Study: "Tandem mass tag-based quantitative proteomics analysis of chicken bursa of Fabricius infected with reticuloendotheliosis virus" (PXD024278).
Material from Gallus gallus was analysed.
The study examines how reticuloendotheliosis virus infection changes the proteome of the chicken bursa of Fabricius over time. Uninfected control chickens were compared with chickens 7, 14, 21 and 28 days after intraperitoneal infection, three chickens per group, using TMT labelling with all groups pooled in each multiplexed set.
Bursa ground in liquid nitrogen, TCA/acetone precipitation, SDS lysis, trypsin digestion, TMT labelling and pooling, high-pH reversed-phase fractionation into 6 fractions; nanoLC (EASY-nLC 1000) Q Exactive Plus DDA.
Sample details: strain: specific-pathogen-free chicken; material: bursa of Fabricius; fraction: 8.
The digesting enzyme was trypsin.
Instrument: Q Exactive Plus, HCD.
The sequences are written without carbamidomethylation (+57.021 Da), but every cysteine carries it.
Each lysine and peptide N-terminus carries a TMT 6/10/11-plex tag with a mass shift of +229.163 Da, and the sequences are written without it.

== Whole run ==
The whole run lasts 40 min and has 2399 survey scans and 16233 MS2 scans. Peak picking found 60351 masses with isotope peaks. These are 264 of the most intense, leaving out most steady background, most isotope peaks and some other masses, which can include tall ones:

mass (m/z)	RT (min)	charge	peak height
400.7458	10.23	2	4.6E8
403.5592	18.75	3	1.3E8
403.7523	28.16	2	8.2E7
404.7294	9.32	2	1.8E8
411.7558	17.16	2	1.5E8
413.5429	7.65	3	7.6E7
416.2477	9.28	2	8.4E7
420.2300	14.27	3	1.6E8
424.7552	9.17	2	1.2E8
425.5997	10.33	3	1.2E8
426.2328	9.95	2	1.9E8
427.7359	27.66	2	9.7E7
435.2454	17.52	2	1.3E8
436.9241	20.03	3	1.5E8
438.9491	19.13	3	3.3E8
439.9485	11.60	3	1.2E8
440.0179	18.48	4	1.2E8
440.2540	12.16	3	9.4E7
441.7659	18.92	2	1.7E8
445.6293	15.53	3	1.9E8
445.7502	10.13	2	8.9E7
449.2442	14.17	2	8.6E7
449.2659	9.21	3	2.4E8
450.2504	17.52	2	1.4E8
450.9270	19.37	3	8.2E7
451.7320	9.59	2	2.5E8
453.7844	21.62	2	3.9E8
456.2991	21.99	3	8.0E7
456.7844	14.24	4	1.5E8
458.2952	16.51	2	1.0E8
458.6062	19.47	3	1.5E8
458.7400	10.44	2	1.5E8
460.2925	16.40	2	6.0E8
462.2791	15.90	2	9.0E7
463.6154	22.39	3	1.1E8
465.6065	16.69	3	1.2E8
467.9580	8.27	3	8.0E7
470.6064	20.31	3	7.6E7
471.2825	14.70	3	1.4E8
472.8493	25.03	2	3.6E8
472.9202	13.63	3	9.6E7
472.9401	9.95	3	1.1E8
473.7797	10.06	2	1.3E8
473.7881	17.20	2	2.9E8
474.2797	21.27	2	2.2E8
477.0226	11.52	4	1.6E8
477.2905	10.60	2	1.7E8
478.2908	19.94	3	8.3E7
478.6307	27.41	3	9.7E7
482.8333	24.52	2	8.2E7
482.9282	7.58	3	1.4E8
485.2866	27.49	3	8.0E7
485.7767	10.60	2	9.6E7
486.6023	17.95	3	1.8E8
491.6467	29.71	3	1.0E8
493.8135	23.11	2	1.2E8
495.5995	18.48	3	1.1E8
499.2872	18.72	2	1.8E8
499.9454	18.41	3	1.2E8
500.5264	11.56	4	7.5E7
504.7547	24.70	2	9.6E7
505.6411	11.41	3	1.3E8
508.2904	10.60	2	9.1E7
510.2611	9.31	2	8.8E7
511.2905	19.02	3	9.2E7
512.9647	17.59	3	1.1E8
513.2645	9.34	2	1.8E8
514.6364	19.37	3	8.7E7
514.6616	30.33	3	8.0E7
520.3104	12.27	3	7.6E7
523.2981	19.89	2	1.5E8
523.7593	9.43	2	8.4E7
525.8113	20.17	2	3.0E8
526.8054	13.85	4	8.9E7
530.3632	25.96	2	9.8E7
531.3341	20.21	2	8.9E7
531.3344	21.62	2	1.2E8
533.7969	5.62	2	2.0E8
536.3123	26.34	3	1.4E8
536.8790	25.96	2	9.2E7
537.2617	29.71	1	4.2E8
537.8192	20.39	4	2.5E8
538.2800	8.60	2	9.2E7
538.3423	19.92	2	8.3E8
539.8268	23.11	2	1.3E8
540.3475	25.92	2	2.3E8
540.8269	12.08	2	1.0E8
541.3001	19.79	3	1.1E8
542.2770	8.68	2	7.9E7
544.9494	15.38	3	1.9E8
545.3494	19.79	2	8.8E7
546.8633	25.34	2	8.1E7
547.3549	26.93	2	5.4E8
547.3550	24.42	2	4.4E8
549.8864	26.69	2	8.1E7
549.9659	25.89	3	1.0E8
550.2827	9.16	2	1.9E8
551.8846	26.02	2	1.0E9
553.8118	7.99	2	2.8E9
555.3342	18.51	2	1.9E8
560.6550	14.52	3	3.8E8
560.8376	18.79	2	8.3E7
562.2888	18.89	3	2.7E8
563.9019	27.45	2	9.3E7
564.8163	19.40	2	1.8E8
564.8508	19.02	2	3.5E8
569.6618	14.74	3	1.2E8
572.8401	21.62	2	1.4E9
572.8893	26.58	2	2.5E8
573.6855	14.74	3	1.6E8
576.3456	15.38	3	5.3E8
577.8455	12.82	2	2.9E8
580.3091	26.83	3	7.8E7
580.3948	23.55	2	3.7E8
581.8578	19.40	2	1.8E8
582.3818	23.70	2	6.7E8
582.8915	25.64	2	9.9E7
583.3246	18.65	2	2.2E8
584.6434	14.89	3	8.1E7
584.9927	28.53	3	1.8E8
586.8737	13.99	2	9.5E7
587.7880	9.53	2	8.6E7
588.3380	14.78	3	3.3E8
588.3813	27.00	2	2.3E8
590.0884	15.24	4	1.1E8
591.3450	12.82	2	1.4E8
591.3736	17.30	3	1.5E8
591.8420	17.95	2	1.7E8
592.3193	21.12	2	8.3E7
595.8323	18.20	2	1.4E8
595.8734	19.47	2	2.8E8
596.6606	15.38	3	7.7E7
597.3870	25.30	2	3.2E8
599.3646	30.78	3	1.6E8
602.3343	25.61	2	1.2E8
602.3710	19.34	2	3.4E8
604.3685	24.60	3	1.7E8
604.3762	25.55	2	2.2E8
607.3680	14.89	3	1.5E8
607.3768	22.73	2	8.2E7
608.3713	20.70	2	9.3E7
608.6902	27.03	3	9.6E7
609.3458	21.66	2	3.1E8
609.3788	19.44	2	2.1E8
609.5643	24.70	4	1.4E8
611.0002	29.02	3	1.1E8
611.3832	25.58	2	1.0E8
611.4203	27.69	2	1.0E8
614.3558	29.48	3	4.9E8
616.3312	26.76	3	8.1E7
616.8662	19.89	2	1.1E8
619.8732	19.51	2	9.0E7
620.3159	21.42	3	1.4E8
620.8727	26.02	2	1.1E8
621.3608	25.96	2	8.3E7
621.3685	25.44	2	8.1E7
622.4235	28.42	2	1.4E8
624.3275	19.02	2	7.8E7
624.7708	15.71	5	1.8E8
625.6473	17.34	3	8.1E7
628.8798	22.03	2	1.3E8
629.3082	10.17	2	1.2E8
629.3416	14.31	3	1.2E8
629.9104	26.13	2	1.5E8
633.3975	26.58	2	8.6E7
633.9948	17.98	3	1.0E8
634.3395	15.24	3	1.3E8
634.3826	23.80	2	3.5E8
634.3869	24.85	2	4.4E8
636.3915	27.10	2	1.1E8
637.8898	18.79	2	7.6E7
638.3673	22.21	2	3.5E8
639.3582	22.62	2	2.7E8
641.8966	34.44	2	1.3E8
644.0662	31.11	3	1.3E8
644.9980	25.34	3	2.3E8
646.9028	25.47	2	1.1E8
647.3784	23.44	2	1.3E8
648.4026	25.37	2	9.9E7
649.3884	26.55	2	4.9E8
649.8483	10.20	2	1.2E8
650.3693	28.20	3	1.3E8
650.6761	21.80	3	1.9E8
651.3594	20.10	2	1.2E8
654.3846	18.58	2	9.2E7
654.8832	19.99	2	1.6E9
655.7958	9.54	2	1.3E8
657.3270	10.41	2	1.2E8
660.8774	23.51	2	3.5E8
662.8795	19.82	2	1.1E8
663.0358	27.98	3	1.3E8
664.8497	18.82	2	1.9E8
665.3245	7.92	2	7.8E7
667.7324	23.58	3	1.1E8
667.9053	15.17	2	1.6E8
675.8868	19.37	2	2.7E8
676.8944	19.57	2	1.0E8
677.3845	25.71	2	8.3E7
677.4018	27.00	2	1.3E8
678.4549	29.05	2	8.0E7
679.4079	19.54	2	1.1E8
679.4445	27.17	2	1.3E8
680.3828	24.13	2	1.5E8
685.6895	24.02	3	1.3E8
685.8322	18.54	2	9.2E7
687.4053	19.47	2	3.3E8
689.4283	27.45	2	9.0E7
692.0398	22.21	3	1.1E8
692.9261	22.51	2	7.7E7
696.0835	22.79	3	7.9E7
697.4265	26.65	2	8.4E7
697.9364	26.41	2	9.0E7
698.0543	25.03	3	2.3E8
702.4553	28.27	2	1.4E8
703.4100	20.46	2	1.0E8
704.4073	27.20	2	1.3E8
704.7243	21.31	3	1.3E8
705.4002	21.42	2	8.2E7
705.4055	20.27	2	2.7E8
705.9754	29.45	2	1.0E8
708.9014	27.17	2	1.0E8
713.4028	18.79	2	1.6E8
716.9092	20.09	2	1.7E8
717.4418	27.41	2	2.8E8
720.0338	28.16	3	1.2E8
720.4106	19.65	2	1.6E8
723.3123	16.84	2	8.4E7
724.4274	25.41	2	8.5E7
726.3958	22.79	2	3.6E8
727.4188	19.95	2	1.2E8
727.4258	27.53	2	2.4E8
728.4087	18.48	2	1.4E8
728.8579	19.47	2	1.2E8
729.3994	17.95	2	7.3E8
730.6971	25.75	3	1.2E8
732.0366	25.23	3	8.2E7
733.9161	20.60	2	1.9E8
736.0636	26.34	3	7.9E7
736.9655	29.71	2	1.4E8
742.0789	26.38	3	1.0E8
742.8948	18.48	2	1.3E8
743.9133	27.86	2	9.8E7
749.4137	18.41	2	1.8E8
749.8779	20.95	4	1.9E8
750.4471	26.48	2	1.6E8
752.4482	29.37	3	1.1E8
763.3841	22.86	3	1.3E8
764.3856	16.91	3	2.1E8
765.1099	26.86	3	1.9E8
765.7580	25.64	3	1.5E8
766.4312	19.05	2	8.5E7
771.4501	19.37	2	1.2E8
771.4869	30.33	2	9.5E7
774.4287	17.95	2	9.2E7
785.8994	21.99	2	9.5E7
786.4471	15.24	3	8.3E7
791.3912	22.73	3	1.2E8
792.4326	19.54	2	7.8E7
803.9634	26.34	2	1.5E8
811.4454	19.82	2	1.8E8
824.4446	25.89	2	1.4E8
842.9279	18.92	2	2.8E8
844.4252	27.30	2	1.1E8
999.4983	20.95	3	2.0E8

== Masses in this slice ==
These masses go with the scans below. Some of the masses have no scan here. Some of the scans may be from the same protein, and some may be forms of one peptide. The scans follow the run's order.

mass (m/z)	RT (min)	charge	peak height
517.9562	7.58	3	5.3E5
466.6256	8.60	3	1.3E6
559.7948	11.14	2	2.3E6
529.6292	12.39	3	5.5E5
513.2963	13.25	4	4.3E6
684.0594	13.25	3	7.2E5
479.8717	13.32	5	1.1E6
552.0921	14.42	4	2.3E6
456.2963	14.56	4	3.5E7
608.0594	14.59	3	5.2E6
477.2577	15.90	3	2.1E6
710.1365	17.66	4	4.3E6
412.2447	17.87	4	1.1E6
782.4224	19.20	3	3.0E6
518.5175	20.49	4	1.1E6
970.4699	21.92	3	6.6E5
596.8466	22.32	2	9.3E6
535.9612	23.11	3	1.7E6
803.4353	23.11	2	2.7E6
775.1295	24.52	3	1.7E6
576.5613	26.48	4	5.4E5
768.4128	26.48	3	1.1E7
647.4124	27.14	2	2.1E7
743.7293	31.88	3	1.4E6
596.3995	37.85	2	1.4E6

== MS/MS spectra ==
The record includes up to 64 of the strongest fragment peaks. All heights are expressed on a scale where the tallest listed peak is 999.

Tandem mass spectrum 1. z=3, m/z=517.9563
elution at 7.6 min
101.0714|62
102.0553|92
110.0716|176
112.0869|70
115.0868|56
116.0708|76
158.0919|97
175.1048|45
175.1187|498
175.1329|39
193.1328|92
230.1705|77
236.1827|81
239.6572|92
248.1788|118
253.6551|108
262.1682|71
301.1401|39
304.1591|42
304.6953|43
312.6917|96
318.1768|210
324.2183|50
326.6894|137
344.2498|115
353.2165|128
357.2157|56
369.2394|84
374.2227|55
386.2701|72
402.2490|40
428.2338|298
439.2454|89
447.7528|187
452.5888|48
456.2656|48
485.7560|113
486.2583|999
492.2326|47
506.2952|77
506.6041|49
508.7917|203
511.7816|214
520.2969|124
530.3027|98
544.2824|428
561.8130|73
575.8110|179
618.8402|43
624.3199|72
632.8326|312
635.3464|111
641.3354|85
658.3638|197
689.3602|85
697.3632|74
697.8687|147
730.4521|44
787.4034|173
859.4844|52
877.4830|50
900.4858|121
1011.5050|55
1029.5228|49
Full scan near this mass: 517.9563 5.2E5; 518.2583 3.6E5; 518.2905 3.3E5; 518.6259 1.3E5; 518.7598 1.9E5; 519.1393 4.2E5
Labelled peaks:
175.1187,y1+ +R
402.2490,y3+ +NI
530.3027,y4+ +Q
658.3638,y5+ +Q
787.4034,y6+ +E
900.4858,y7+ +L
1029.5228,y8+ +E
386.2701,b1+ +R
262.1682,b2++ +H
326.6894,b3++ +E
447.7528,b5++ +LE
511.7816,b6++ +Q
575.8110,b7++ +Q
632.8326,b8++ +N
158.0919,y1-NH3+
641.3354,y5-NH3+
253.6551,b2-NH3++
635.3464,b3-NH3+
318.1768,b3-NH3++
374.2227,b4-H2O++
624.3199,b8-NH3++
101.0714,imm Q
102.0553,imm E
110.0716,imm H
112.0869,imm R-NH3
230.1705,tag ion
Possible sequences: {"RHELEQQNIR": "firm, 99%"}

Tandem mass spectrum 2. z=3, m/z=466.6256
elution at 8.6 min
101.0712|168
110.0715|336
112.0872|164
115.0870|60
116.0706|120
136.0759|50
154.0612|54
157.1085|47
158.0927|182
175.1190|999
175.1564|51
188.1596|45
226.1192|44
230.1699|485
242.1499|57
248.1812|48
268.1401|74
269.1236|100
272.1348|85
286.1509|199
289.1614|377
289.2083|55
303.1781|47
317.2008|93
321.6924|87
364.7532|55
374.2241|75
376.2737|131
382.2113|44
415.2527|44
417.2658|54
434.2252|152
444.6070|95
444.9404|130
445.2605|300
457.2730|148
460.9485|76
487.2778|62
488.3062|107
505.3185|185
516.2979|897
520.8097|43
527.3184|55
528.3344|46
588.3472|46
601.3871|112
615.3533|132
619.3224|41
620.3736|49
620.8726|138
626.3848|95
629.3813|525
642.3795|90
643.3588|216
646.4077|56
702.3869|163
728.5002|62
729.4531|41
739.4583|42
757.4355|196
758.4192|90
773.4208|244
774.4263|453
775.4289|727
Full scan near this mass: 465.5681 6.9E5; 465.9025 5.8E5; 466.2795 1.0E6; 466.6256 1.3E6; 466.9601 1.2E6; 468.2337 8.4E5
Labelled peaks: no assignments
Possible sequences: no reliable match

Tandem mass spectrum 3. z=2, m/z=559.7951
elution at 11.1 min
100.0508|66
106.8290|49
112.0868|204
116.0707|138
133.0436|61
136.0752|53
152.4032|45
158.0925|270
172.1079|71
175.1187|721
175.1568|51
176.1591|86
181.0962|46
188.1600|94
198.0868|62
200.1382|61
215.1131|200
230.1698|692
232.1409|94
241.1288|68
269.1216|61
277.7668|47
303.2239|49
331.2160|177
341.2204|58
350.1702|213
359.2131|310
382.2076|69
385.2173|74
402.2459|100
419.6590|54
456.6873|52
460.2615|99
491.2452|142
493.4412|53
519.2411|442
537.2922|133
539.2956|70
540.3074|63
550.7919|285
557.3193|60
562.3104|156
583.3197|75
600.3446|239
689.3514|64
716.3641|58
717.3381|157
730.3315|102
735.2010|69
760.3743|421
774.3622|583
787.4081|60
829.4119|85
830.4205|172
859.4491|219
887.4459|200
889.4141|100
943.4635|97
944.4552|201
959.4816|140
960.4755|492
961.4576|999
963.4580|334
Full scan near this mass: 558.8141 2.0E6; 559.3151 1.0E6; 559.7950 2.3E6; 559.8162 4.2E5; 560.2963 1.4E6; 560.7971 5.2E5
Labelled peaks:
175.1187,y1+ +R
232.1409,y2+ +G
402.2459,y4+ +GI
600.3446,y6+ +PT
760.3743,y7+ +C
359.2131,b1+ +E
519.2411,b2+ +C
717.3381,b4+ +PT
774.3622,b5+ +G
887.4459,b6+ +I
944.4552,b7+ +G
158.0925,y1-NH3+
215.1131,y2-NH3+
385.2173,y4-NH3+
583.3197,y6-NH3+
331.2160,a1+
491.2452,a2+
689.3514,a4+
859.4491,a6+
550.7919,p-H2O++
112.0868,imm R-NH3
133.0436,imm C(cam)
230.1698,tag ion
Possible sequences: {"ECPTGIGR": "fair, 75%"}

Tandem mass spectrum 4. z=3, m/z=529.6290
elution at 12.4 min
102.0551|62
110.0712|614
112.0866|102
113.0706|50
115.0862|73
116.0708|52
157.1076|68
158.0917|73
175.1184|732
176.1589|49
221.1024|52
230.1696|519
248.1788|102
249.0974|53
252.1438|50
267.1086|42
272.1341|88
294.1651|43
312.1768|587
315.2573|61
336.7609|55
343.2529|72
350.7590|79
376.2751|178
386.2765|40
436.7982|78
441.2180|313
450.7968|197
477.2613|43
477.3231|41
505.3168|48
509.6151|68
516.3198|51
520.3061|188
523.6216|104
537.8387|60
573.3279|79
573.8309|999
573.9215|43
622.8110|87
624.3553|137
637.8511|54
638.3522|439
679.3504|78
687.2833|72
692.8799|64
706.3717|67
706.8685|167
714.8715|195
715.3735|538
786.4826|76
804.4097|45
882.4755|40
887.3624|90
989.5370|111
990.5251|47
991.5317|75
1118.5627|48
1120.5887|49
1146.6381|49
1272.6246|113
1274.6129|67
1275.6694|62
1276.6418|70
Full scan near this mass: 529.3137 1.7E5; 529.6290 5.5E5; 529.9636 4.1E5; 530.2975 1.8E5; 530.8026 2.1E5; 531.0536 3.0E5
Labelled peaks:
175.1184,y1+ +R
312.1768,y2+ +H
441.2180,y3+ +E
687.2833,y5+ +MD
887.3624,y7+ +AE
622.8110,y8++ +K
343.2529,b1+ +L
350.7590,b2++ +K
386.2765,b3++ +A
450.7968,b4++ +E
516.3198,b5++ +M
573.8309,b6++ +D
638.3522,b7++ +E
157.1076,y1-H2O+
158.0917,y1-NH3+
294.1651,y2-H2O+
315.2573,a1+
523.6216,p-H2O+++
249.0974,int(EH-H2O)
267.1086,int(EH)
102.0551,imm E
110.0712,imm H
112.0866,imm R-NH3
230.1696,tag ion
Possible sequences: {"LKAEMDEHR": "firm, 99%"}

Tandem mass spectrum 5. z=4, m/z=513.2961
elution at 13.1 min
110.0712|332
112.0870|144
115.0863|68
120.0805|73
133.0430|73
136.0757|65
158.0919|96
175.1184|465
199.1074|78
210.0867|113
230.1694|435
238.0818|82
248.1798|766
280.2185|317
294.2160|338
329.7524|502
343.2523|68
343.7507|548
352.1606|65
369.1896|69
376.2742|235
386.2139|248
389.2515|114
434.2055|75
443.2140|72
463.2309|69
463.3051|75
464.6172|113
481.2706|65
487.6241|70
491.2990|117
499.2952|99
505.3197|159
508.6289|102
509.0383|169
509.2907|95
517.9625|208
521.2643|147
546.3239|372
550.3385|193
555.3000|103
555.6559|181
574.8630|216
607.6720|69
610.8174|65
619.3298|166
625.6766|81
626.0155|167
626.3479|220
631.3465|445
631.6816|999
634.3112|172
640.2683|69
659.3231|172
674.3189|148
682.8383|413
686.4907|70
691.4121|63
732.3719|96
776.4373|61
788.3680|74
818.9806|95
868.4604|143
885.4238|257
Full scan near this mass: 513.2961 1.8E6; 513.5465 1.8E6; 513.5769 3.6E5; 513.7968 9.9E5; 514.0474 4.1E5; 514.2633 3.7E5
Labelled peaks:
175.1184,y1+ +R
386.2139,y3+ +PN
499.2952,y4+ +L
659.3231,y5+ +C
788.3680,y6+ +E
885.4238,y7+ +P
443.2140,y7++
521.2643,y8++ +R
634.3112,y10++ +PE
682.8383,y11++ +P
732.3719,y12++ +V
294.2160,b1++ +K
686.4907,b2+ +V
343.7507,b2++
505.3197,b5++ +PPE
389.2515,b6+++ +R
464.6172,b8+++ +PE
776.4373,b9++ +C
517.9625,b9+++
555.6559,b10+++ +L
626.0155,b12+++ +PN
158.0919,y1-NH3+
369.1896,y3-NH3+
434.2055,y7-H2O++
674.3189,y11-NH3++
574.8630,b6-NH3++
509.0383,p-NH3++++
112.0870,imm R-NH3
133.0430,imm C(cam)
230.1694,tag ion
509.2907,p-NH3++++ M+1
626.3479,b12+++ M+1
Possible sequences: {"KVPPERPECLPNR": "firm, 99%"}

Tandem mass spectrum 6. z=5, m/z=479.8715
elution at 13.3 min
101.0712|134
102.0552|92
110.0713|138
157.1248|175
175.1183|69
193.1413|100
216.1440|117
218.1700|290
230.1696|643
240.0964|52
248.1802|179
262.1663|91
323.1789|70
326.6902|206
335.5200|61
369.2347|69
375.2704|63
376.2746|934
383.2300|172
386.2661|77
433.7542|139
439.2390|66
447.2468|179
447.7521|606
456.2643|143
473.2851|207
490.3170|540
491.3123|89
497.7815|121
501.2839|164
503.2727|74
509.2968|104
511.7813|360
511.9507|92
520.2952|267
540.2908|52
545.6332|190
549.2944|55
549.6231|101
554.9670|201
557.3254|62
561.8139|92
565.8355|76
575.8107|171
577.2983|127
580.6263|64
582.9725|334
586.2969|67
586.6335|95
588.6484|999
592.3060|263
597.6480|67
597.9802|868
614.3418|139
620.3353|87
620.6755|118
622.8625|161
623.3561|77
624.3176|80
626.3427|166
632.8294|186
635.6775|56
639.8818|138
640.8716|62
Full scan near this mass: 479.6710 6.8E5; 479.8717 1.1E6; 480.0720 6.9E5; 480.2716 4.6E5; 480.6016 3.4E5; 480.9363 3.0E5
Labelled peaks:
376.2746,y1+ +K
490.3170,y2+ +N
509.2968,y6++
565.8355,y7++ +I
622.8625,y8++ +N
386.2661,b1+ +R
262.1663,b2++ +H
175.1183,b2+++
326.6902,b3++ +E
383.2300,b4++ +L
447.7521,b5++ +E
511.7813,b6++ +Q
575.8107,b7++ +Q
632.8294,b8++ +N
511.9507,b10+++ +IR
554.9670,b11+++ +E
597.9802,b12+++ +E
635.6775,b13+++ +L
473.2851,y2-NH3+
557.3254,y7-NH3++
614.3418,y8-NH3++
439.2390,b5-NH3++
503.2727,b6-NH3++
624.3176,b8-NH3++
101.0712,imm Q
102.0552,imm E
110.0713,imm H
230.1696,tag ion
Possible sequences: {"RHELEQQNIREELNK at M+1": "firm, 99%"}

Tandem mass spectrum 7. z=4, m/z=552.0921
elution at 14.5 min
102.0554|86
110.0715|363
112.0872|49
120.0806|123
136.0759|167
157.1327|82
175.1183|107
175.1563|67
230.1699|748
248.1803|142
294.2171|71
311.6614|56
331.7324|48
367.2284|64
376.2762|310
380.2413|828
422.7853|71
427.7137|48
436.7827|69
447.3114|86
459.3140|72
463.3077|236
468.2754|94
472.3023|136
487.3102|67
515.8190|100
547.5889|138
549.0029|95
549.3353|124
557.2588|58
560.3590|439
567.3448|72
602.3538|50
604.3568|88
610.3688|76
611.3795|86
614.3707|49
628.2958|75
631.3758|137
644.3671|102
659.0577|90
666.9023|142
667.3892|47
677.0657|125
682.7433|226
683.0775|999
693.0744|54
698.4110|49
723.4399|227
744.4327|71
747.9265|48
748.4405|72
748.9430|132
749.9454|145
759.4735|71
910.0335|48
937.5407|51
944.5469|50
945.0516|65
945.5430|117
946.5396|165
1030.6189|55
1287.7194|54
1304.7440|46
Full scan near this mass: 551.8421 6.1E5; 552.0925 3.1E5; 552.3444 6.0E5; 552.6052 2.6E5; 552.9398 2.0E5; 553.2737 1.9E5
Labelled peaks:
376.2762,y1+ +K
463.3077,y2+ +S
560.3590,y3+ +P
459.3140,y4++ +K
631.3758,y8++
666.9023,y9++ +A
723.4399,y10++ +L
294.2171,b1++ +K
759.4735,b3+ +GD
380.2413,b3++
436.7827,b4++ +L
472.3023,b5++ +A
1030.6189,b6+ +S
515.8190,b6++
1287.7194,b9+ +AGE
644.3671,b9++
549.0029,b10+++ +K
610.3688,b12+++ +PS
547.5889,p-NH3++++
102.0554,imm E
230.1699,tag ion
549.3353,b10+++ M+1
Possible sequences: {"KGDLASAGEKPSK at M+1": "firm, 99%"}

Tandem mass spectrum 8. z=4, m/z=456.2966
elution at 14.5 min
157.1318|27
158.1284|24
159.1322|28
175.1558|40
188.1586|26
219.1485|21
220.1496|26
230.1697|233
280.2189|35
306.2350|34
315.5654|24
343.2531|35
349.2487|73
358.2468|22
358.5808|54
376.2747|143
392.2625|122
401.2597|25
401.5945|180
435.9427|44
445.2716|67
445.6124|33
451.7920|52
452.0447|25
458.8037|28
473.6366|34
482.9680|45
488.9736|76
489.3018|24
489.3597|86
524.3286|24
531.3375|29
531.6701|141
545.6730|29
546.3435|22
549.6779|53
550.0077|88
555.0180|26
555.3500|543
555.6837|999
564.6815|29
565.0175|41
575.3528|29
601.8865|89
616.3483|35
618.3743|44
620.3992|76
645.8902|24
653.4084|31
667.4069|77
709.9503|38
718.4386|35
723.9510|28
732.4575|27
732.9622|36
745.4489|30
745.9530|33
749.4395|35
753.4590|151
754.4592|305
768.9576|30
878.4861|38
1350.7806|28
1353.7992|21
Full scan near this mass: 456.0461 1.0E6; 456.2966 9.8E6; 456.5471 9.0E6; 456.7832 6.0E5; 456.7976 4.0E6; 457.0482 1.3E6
Labelled peaks:
376.2747,y1+ +K
489.3597,y2+ +L
620.3992,y3+ +M
749.4395,y4+ +E
878.4861,y5+ +E
618.3743,y6++ +K
315.5654,b2+++ +KK
358.5808,b3+++ +E
601.8865,b4++ +E
401.5945,b4+++
667.4069,b5++ +M
445.2716,b5+++
723.9510,b6++ +L
482.9680,b6+++
451.7920,p-H2O++++
452.0447,p-NH3++++
616.3483,int(KEE)
230.1697,tag ion
Possible sequences: {"KKEEMLK": "firm, 99%"}

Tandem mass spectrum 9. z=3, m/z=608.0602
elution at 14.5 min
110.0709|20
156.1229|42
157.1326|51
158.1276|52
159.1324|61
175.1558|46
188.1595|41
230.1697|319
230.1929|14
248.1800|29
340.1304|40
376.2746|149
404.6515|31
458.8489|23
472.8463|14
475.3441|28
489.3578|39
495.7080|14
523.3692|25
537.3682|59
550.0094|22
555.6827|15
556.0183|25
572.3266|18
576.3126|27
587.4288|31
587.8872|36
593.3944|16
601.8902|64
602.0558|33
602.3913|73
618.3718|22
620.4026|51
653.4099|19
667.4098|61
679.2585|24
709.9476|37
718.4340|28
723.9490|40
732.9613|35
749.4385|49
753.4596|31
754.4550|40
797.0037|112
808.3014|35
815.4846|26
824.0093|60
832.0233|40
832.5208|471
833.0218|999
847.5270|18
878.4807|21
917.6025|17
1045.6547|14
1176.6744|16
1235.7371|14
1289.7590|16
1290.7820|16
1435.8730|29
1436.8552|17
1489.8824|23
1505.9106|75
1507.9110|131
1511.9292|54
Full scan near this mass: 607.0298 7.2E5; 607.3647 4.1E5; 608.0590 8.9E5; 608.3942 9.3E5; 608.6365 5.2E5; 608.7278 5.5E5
Same neutral mass as scan 8, in a different charge state and at about the same time. The peaks in common include scan 8's b5++, b6++, y1+, y2+, y3+, y4+, y5+ and y6++.
Labelled peaks:
376.2746,y1+ +K
489.3578,y2+ +L
620.4026,y3+ +M
749.4385,y4+ +E
878.4807,y5+ +E
1235.7371,y6+ +K
618.3718,y6++
587.4288,b1+ +K
472.8463,b2++ +K
537.3682,b3++ +E
601.8902,b4++ +E
667.4098,b5++ +M
723.9490,b6++ +L
602.0558,p-H2O+++
602.3913,p-NH3+++
230.1697,tag ion
Possible sequences: {"KKEEMLK": "firm, 99%"}

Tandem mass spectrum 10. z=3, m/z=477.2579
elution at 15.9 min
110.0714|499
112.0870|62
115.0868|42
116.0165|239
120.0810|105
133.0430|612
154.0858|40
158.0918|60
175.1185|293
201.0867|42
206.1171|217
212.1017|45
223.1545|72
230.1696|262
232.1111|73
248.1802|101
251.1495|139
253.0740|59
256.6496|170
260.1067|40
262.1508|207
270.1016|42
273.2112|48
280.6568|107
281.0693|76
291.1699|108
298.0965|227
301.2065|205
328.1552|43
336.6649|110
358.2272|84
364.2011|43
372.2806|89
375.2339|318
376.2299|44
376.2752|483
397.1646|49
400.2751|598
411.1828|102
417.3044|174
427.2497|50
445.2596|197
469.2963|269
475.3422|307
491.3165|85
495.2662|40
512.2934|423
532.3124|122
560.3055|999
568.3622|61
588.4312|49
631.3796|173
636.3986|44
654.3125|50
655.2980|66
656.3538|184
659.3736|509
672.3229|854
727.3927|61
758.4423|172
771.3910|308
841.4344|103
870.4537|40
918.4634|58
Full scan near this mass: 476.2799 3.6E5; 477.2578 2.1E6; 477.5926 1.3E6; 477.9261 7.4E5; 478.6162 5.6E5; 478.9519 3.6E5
Labelled peaks:
175.1185,y1+ +R
262.1508,y2+ +S
375.2339,y3+ +L
512.2934,y4+ +H
256.6496,y4++
672.3229,y5+ +C
336.6649,y5++
771.3910,y6+ +V
870.4537,y7+ +V
301.2065,b1+ +A
400.2751,b2+ +V
560.3055,b3+ +C
659.3736,b4+ +V
758.4423,b5+ +V
918.4634,b6+ +C
158.0918,y1-NH3+
495.2662,y4-NH3+
654.3125,y5-H2O+
655.2980,y5-NH3+
328.1552,y5-NH3++
273.2112,a1+
372.2806,a2+
532.3124,a3+
631.3796,a4+
223.1545,int(HL-CO)
232.1111,int(VC-CO)
251.1495,int(HL)
260.1067,int(VC)
270.1016,int(CH-CO)
298.0965,int(CH)
397.1646,int(VCH)
411.1828,int(CHL)
110.0714,imm H
112.0870,imm R-NH3
133.0430,imm C(cam)
230.1696,tag ion
Possible sequences: {"AVCVVCHLSR": "firm, 99%"}
Likely interfering peptide: QSPNANLVK, 3+, precursor 476.96. Ions: y1+ 376.2752, b2+ 445.2596, y2+ 475.3422, y3+ 588.4312, b4+ 656.3538, b5+ 727.3927, b6+ 841.4344

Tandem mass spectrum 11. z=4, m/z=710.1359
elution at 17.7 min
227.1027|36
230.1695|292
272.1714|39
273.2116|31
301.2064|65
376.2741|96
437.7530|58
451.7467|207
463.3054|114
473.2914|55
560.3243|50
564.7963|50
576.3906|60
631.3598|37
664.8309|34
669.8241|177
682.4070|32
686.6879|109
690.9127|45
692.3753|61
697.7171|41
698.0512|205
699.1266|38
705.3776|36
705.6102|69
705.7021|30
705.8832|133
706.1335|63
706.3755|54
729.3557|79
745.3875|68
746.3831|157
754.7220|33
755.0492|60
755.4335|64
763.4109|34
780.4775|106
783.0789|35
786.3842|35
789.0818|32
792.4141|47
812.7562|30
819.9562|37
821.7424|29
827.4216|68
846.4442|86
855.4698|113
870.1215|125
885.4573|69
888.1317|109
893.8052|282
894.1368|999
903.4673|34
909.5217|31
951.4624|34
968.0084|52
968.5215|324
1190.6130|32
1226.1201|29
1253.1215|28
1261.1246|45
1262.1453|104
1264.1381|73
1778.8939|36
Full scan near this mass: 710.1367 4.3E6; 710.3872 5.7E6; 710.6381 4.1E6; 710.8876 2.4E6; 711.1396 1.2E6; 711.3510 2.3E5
Labelled peaks:
376.2741,y1+ +K
463.3054,y2+ +S
576.3906,y3+ +L
780.4775,y5+ +GF
909.5217,y6+ +E
690.9127,y8++ +NK
755.4335,y9++ +E
819.9562,y10++ +E
855.4698,y11++ +A
968.5215,y13++ +PE
698.0512,y14+++ +R
789.0818,y17+++ +SAD
812.7562,y18+++ +A
846.4442,y19+++ +T
301.2064,b1+ +A
473.2914,b3+ +TA
560.3243,b4+ +S
631.3598,b5+ +A
746.3831,b6+ +D
451.7467,b7++ +R
564.7963,b9++ +PE
664.8309,b11++ +AE
729.3557,b12++ +E
786.3842,b13++ +N
686.6879,b15+++ +KE
705.7021,b16+++ +G
754.7220,b17+++ +F
792.4141,b18+++ +L
682.4070,y8-NH3++
885.4573,b7-NH3+
273.2116,a1+
705.8832,p-NH3++++
227.1027,int(PE)
230.1695,tag ion
706.1335,p-NH3++++ M+1
Possible sequences: {"ATASADRPEAEENKEGFLSK": "firm, 99%"}

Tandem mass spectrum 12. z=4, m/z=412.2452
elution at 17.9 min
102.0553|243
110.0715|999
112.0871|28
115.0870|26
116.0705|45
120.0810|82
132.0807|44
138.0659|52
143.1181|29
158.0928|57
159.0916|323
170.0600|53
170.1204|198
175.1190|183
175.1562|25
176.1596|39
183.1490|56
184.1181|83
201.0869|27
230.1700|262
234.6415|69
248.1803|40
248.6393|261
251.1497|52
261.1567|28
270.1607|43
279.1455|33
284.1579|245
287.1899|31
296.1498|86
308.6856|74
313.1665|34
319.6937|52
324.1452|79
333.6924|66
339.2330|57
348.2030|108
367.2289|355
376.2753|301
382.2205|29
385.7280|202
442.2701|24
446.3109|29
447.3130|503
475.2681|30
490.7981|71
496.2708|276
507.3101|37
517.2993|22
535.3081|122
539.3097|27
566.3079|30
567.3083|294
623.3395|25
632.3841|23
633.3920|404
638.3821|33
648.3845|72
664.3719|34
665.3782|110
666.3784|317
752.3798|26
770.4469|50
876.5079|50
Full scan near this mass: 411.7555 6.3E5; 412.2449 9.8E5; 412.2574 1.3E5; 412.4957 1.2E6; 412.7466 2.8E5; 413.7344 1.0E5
Labelled peaks:
376.2753,y1+ +K
447.3130,y2+ +A
633.3920,y3+ +W
770.4469,y4+ +H
385.7280,y4++
442.2701,y5++ +L
490.7981,y6++ +P
367.2289,b1+ +H
184.1181,b1++
496.2708,b2+ +E
248.6393,b2++
567.3083,b3+ +A
284.1579,b3++
666.3784,b4+ +V
333.6924,b4++
382.2205,b5++ +P
876.5079,b6+ +L
308.6856,y3-NH3++
339.2330,a1+
539.3097,a3+
638.3821,a4+
201.0869,int(EA)
251.1497,int(LH)
296.1498,int(HW-CO)
324.1452,int(HW)
348.2030,int(PLH)
102.0553,imm E
110.0715,imm H
159.0916,imm W
230.1700,tag ion
Possible sequences: {"HEAVPLHWAK": "firm, 99%"}

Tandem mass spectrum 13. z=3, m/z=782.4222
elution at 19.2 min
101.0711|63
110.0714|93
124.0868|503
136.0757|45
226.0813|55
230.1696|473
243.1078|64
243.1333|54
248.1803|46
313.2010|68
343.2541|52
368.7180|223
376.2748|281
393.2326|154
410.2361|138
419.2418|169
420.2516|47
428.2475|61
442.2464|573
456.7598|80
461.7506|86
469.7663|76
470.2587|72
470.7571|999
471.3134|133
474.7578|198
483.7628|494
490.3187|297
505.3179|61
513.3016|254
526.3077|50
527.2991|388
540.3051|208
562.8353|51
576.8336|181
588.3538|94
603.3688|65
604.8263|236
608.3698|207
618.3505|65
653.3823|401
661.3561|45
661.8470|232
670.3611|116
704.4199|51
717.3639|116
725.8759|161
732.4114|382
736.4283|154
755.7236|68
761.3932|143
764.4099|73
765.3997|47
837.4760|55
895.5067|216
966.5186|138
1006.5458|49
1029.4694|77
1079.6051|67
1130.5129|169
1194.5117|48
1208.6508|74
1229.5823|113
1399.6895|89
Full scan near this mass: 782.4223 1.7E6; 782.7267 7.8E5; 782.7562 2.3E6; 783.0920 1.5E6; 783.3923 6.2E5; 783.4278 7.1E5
Labelled peaks:
376.2748,y1+ +K
490.3187,y2+ +N
653.3823,y3+ +Y
895.5067,y5+ +LE
343.2541,b1+ +L
471.3134,b2+ +Q
608.3698,b3+ +H
736.4283,b4+ +Q
368.7180,b4++
837.4760,b5+ +T
419.2418,b5++
966.5186,b6+ +E
483.7628,b6++
1079.6051,b7+ +L
540.3051,b7++
1208.6508,b8+ +E
604.8263,b8++
661.8470,b9++ +N
725.8759,b10++ +Q
764.4099,y4-H2O+
765.3997,y4-NH3+
1006.5458,y6-NH3+
410.2361,b5-H2O++
474.7578,b6-H2O++
717.3639,b10-NH3++
243.1078,int(NQ)
243.1333,int(EL)
101.0711,imm Q
110.0714,imm H
136.0757,imm Y
230.1696,tag ion
Possible sequences: {"LQHQTELENQLEYNK": "firm, 99%"}

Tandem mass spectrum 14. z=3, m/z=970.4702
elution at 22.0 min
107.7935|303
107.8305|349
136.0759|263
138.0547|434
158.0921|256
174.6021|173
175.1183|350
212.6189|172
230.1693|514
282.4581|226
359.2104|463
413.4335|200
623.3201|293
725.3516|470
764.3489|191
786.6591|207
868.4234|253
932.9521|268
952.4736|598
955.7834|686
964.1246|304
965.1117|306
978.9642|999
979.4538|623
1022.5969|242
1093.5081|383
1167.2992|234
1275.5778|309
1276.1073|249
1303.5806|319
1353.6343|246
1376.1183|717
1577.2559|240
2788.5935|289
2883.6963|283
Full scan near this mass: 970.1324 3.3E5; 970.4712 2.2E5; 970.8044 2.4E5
Labelled peaks:
175.1183,y1+ +R
1303.5806,y11+
978.9642,y17++
1275.5778,y22++
359.2104,b1+ +E
623.3201,b3+ +YT
952.4736,b6+ +VTE
725.3516,b10++
932.9521,b15++
1093.5081,b18++ +YTG
158.0921,y1-NH3+
964.1246,p-H2O+++
136.0759,imm Y
230.1693,tag ion
Possible sequences: {"EYTVTEPERDGVASTYTGAYQWR at M+1": "good, 90%"}

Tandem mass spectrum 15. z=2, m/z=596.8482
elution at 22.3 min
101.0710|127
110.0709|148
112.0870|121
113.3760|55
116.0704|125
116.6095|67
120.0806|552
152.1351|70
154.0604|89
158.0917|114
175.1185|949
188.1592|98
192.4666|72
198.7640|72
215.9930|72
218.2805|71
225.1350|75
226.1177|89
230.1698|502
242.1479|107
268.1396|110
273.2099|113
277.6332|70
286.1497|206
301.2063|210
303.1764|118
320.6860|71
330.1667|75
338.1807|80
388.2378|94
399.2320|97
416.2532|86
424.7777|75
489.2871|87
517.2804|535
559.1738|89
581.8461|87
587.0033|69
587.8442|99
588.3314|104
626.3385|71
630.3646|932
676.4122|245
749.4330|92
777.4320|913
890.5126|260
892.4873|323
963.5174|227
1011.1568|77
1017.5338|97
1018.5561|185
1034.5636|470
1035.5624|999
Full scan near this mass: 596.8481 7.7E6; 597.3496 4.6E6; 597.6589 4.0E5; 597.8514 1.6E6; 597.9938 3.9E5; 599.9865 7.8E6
Labelled peaks:
175.1185,y1+ +R
303.1764,y2+ +Q
676.4122,y5+ +LFL
892.4873,y7+ +SE
301.2063,b1+ +A
388.2378,b2+ +S
517.2804,b3+ +E
630.3646,b4+ +L
777.4320,b5+ +F
890.5126,b6+ +L
158.0917,y1-NH3+
286.1497,y2-NH3+
399.2320,y3-NH3+
273.2099,a1+
489.2871,a3+
749.4330,a5+
587.8442,p-H2O++
588.3314,p-NH3++
242.1479,int(LQ)
330.1667,int(SEL)
101.0710,imm Q
112.0870,imm R-NH3
120.0806,imm F
230.1698,tag ion
Possible sequences: {"ASELFLQR": "firm, 99%"}

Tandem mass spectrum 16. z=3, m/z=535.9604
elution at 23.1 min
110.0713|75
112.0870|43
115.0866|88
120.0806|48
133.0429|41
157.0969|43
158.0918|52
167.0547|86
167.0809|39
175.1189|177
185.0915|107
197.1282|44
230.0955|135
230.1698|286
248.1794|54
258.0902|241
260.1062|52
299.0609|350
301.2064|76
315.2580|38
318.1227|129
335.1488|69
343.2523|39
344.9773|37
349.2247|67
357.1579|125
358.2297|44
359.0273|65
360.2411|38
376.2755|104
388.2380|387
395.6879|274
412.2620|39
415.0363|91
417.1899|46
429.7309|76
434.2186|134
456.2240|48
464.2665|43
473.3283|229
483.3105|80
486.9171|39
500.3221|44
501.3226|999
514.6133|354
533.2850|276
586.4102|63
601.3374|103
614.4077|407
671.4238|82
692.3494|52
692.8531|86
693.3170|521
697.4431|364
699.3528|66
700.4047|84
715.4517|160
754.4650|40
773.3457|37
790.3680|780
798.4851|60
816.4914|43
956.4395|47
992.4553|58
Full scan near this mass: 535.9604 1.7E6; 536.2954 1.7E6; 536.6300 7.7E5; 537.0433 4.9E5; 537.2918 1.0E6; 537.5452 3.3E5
Labelled peaks:
175.1189,y1+ +R
335.1488,y2+ +C
434.2186,y3+ +V
533.2850,y4+ +V
693.3170,y5+ +C
790.3680,y6+ +P
395.6879,y6++
992.4553,y8+ +TT
301.2064,b1+ +A
388.2380,b2+ +S
501.3226,b3+ +I
614.4077,b4+ +I
715.4517,b5+ +T
158.0918,y1-NH3+
318.1227,y2-NH3+
417.1899,y3-NH3+
773.3457,y6-NH3+
483.3105,b3-H2O+
697.4431,b5-H2O+
798.4851,b6-H2O+
360.2411,a2+
473.3283,a3+
586.4102,a4+
230.0955,int(PC-CO)
258.0902,int(PC)
260.1062,int(CV)
357.1579,int(PCV)
456.2240,int(PCVV)
112.0870,imm R-NH3
133.0429,imm C(cam)
230.1698,tag ion
Possible sequences: {"ASIITTPCVVCR": "firm, 99%"}

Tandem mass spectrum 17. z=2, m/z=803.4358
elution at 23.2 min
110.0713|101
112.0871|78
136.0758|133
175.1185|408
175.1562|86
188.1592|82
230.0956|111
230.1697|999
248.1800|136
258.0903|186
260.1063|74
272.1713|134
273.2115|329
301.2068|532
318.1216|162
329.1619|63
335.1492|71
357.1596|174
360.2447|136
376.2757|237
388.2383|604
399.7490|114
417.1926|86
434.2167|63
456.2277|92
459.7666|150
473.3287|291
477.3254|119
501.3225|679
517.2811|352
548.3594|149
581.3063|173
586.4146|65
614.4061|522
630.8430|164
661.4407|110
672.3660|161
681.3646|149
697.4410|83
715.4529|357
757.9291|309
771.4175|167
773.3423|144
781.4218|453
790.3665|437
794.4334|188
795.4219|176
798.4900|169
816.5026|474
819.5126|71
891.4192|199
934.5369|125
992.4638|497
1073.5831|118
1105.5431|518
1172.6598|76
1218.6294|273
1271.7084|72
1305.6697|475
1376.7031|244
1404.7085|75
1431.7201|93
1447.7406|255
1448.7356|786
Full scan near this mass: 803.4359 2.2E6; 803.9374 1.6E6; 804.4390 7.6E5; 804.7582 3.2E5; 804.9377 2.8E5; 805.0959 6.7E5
Same neutral mass as scan 16, at another charge and at about the same time. The peaks in common include that scan's b3+, b4+, b5+, y1+, y2+, y3+, y6+ and y8+.
Labelled peaks:
175.1185,y1+ +R
335.1492,y2+ +C
434.2167,y3+ +V
790.3665,y6+ +PCV
891.4192,y7+ +T
992.4638,y8+ +T
1105.5431,y9+ +I
1218.6294,y10+ +I
1305.6697,y11+ +S
301.2068,b1+ +A
388.2383,b2+ +S
501.3225,b3+ +I
614.4061,b4+ +I
715.4529,b5+ +T
816.5026,b6+ +T
1073.5831,b8+ +PC
1172.6598,b9+ +V
1271.7084,b10+ +V
318.1216,y2-NH3+
417.1926,y3-NH3+
773.3423,y6-NH3+
697.4410,b5-H2O+
798.4900,b6-H2O+
273.2115,a1+
360.2447,a2+
473.3287,a3+
586.4146,a4+
794.4334,p-H2O++
230.0956,int(PC-CO)
258.0903,int(PC)
260.1063,int(CV)
357.1596,int(PCV)
456.2277,int(PCVV)
112.0871,imm R-NH3
230.1697,tag ion
Possible sequences: {"ASIITTPCVVCR": "firm, 99%"}

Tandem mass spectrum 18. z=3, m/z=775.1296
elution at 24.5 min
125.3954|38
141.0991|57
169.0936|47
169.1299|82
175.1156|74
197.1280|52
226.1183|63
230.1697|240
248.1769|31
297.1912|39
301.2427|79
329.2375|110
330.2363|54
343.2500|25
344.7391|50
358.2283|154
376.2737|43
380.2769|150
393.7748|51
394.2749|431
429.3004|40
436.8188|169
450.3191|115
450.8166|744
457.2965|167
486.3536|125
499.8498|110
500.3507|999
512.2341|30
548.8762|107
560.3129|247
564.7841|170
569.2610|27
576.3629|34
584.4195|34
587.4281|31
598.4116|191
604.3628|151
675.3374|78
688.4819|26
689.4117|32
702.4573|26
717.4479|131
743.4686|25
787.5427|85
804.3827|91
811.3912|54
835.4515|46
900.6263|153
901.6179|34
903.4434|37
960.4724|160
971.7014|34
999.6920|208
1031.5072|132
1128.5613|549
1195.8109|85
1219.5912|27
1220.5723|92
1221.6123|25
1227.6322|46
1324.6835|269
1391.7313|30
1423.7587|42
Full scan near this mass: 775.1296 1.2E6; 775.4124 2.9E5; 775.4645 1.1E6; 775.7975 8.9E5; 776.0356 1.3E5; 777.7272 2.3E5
Labelled peaks:
560.3129,y5+
675.3374,y6+ +D
804.3827,y7+ +E
903.4434,y8+ +V
960.4724,y9+ +G
1031.5072,y10+ +A
1128.5613,y11+ +P
564.7841,y11++
1227.6322,y12+ +V
1324.6835,y13+ +P
1423.7587,y14+ +V
587.4281,b1+ +K
344.7391,b2++ +T
787.5427,b3+ +V
394.2749,b3++
900.6263,b4+ +I
450.8166,b4++
999.6920,b5+ +V
500.3507,b5++
548.8762,b6++ +P
1195.8109,b7+ +V
598.4116,b7++
702.4573,b10-NH3++
971.7014,a5+
197.1280,int(VP)
226.1183,int(PAG)
230.1697,tag ion
Possible sequences: {"KTVIVPVPAGVEDGQTVR": "firm, 99%"}

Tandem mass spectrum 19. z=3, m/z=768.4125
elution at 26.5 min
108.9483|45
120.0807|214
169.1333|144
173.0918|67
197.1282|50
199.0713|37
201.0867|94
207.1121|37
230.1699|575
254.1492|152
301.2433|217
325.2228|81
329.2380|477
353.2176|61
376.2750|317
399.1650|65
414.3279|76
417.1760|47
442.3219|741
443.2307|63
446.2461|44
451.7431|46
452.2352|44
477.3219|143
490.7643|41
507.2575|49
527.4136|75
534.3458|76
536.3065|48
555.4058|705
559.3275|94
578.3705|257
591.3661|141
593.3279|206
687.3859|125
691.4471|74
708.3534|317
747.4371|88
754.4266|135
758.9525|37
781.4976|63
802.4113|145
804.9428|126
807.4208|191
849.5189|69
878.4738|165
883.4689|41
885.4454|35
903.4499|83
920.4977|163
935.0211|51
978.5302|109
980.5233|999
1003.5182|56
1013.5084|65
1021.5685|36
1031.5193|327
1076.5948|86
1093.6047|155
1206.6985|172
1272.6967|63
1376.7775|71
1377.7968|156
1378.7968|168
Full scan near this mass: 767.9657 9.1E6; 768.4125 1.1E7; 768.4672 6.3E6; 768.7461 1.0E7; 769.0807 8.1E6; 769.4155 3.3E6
Labelled peaks:
376.2750,y1+ +K
536.3065,y2+ +C
593.3279,y3+ +G
708.3534,y4+ +D
807.4208,y5+ +V
920.4977,y6+ +L
1076.5948,y8+ +GV
446.2461,b2+ +ES
559.3275,b3+ +L
687.3859,b4+ +Q
802.4113,b5+ +D
1031.5193,b7+ +TQ
885.4454,b6-H2O+
1013.5084,b7-H2O+
1003.5182,a7+
254.1492,int(PVG)
353.2176,int(PVGV)
230.1699,tag ion
Possible sequences: {"ESLQDTQPVGVLVDGCK": "firm, 99%"}

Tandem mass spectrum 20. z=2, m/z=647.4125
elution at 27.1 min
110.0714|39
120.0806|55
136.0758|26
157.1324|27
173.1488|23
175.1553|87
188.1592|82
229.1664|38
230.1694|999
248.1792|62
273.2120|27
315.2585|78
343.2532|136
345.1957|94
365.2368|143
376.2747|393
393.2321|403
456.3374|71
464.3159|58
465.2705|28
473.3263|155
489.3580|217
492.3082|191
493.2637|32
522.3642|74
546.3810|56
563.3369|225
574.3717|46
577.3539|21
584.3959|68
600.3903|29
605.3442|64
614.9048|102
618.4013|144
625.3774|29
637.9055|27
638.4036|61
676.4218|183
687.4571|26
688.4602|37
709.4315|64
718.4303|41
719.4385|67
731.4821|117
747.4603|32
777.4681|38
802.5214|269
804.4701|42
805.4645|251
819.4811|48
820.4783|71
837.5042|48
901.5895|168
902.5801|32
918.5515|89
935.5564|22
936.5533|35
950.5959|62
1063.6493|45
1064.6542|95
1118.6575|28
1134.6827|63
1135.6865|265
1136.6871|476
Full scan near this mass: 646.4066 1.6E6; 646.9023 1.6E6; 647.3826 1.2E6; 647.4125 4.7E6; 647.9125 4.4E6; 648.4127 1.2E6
Labelled peaks:
376.2747,y1+ +K
489.3580,y2+ +L
618.4013,y3+ +E
731.4821,y4+ +L
802.5214,y5+ +A
901.5895,y6+ +V
393.2321,b1+ +Y
563.3369,b3+ +VA
676.4218,b4+ +L
805.4645,b5+ +E
918.5515,b6+ +L
600.3903,y3-H2O+
365.2368,a1+
777.4681,a5+
638.4036,p-H2O++
136.0758,imm Y
230.1694,tag ion
Possible sequences: {"YVALELK": "firm, 99%"}

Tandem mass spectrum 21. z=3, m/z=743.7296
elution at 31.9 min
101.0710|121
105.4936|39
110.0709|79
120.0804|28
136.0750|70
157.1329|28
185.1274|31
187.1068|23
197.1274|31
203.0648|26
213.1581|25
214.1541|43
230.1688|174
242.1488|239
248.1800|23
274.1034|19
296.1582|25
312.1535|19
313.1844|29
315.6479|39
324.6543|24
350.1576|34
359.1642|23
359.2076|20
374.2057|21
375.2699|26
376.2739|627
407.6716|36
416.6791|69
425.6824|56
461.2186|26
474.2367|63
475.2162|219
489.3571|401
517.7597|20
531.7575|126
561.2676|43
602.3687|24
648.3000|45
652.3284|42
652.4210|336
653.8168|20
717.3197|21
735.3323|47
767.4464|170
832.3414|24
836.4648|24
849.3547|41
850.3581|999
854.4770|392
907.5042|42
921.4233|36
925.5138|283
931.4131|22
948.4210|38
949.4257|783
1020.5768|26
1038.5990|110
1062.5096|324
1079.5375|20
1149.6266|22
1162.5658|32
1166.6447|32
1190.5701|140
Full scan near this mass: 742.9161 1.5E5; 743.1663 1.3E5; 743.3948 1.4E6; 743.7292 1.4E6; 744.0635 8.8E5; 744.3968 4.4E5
Labelled peaks:
376.2739,y1+ +K
489.3571,y2+ +I
652.4210,y3+ +Y
767.4464,y4+ +D
854.4770,y5+ +S
925.5138,y6+ +A
1038.5990,y7+ +L
1166.6447,y8+ +Q
359.2076,b1+ +E
474.2367,b2+ +D
561.2676,b3+ +S
648.3000,b4+ +S
735.3323,b5+ +S
850.3581,b6+ +D
949.4257,b7+ +V
1062.5096,b8+ +L
1190.5701,b9+ +Q
836.4648,y5-H2O+
907.5042,y6-H2O+
1149.6266,y8-NH3+
717.3197,b5-H2O+
832.3414,b6-H2O+
931.4131,b7-H2O+
1162.5658,a9+
157.1329,int(LA-CO)
185.1274,int(LA)
203.0648,int(DS)
213.1581,int(VL)
214.1541,int(LQ-CO)
242.1488,int(LQ)
274.1034,int(ASD)
313.1844,int(QLA)
101.0710,imm Q
136.0750,imm Y
230.1688,tag ion
Possible sequences: {"EDSSSDVLQLASDYIK at M+1": "firm, 99%"}

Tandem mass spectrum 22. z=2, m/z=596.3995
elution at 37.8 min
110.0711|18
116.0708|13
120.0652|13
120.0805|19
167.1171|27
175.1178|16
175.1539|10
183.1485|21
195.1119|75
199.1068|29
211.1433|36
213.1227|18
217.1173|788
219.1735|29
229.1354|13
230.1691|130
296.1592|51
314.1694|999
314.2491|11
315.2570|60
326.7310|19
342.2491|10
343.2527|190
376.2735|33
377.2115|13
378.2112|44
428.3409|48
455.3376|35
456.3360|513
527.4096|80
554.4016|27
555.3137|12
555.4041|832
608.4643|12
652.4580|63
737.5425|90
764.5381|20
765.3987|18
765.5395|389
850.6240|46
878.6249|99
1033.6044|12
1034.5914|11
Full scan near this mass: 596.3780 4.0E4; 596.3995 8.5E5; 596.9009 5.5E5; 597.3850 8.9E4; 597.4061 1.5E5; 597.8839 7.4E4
Labelled peaks:
120.0652,y1+ +T
217.1173,y2+ +P
314.1694,y3+ +P
343.2527,b1+ +L
456.3360,b2+ +L
555.4041,b3+ +V
652.4580,b4+ +P
765.5395,b5+ +L
878.6249,b6+ +L
199.1068,y2-H2O+
296.1592,y3-H2O+
315.2570,a1+
428.3409,a2+
527.4096,a3+
737.5425,a5+
850.6240,a6+
167.1171,int(PP-CO)
183.1485,int(PL-CO)
195.1119,int(PP)
211.1433,int(PL)
230.1691,tag ion
Possible sequences: {"LLVPLLPPT": "firm, 99%"}

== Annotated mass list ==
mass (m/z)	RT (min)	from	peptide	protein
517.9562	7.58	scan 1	RHELEQQNIR	TAOK3
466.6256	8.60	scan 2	no label	-
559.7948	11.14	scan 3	ECPTGIGR (uncertain)	CNBP, if the peptide is right
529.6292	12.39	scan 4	LKAEMDEHR	TAOK3
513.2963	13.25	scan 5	KVPPERPECLPNR	SH3 domain-containing kinase-binding protein 1 (Q5ZMQ7)
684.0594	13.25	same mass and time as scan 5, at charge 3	KVPPERPECLPNR	SH3 domain-containing kinase-binding protein 1 (Q5ZMQ7)
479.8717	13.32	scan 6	RHELEQQNIREELNK at M+1	TAOK3
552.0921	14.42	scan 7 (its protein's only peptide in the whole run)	KGDLASAGEKPSK at M+1	CNPY3 (rests on one peptide)
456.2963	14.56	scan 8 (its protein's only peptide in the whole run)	KKEEMLK	DEK (rests on one peptide)
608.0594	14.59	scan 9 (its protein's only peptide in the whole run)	KKEEMLK	DEK (rests on one peptide)
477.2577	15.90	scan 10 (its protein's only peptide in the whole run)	AVCVVCHLSR	TRIM7.2 (rests on one peptide)
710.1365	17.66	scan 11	ATASADRPEAEENKEGFLSK	DNAJA3
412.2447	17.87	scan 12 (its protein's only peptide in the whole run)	HEAVPLHWAK	PLA2G6 (rests on one peptide)
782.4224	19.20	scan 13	LQHQTELENQLEYNK	TAOK3
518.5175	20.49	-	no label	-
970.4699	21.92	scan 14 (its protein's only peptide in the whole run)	EYTVTEPERDGVASTYTGAYQWR at M+1	NID1 (rests on one peptide)
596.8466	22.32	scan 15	ASELFLQR	NAT10
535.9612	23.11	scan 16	ASIITTPCVVCR	DNAJA3
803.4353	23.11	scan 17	ASIITTPCVVCR	DNAJA3
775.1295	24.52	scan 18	KTVIVPVPAGVEDGQTVR	DNAJA3
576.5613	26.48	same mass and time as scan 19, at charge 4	ESLQDTQPVGVLVDGCK	NAT10
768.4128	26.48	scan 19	ESLQDTQPVGVLVDGCK	NAT10
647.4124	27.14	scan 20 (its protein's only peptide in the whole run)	YVALELK	CNPY3 (rests on one peptide)
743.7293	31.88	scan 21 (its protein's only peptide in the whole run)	EDSSSDVLQLASDYIK at M+1	NID1 (rests on one peptide)
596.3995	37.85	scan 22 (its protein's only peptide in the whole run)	LLVPLLPPT	TMEM147 (rests on one peptide)

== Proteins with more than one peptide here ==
- Scans 1, 4, 6 and 13: 4 peptides of Serine/threonine-protein kinase TAO3 (TAOK3, Q9I9E0). These scans cover residues 482-490, 623-637 and 677-691 of its 898 residues.
- Scans 7 and 20: 2 peptides of Protein canopy homolog 3 (CNPY3, A0A8V0Z9Y3). These scans cover residues 179-185 and 340-352 of its 394 residues.
- Scans 11, 16, 17 and 18: 3 peptides of DnaJ homolog subfamily A member 3, mitochondrial (DNAJA3, A0A8V0YYQ0). These scans cover residues 270-281, 290-307 and 438-457 of its 464 residues.
- Scans 14 and 21: 2 peptides of Nidogen 1 (NID1, A0A8V0Y357). These scans cover residues 115-130 and 594-616 of its 1251 residues.
- Scans 15 and 19: 2 peptides of RNA cytidine acetyltransferase (NAT10, A0A8V1A820). These scans cover residues 240-256 and 521-528 of its 1019 residues.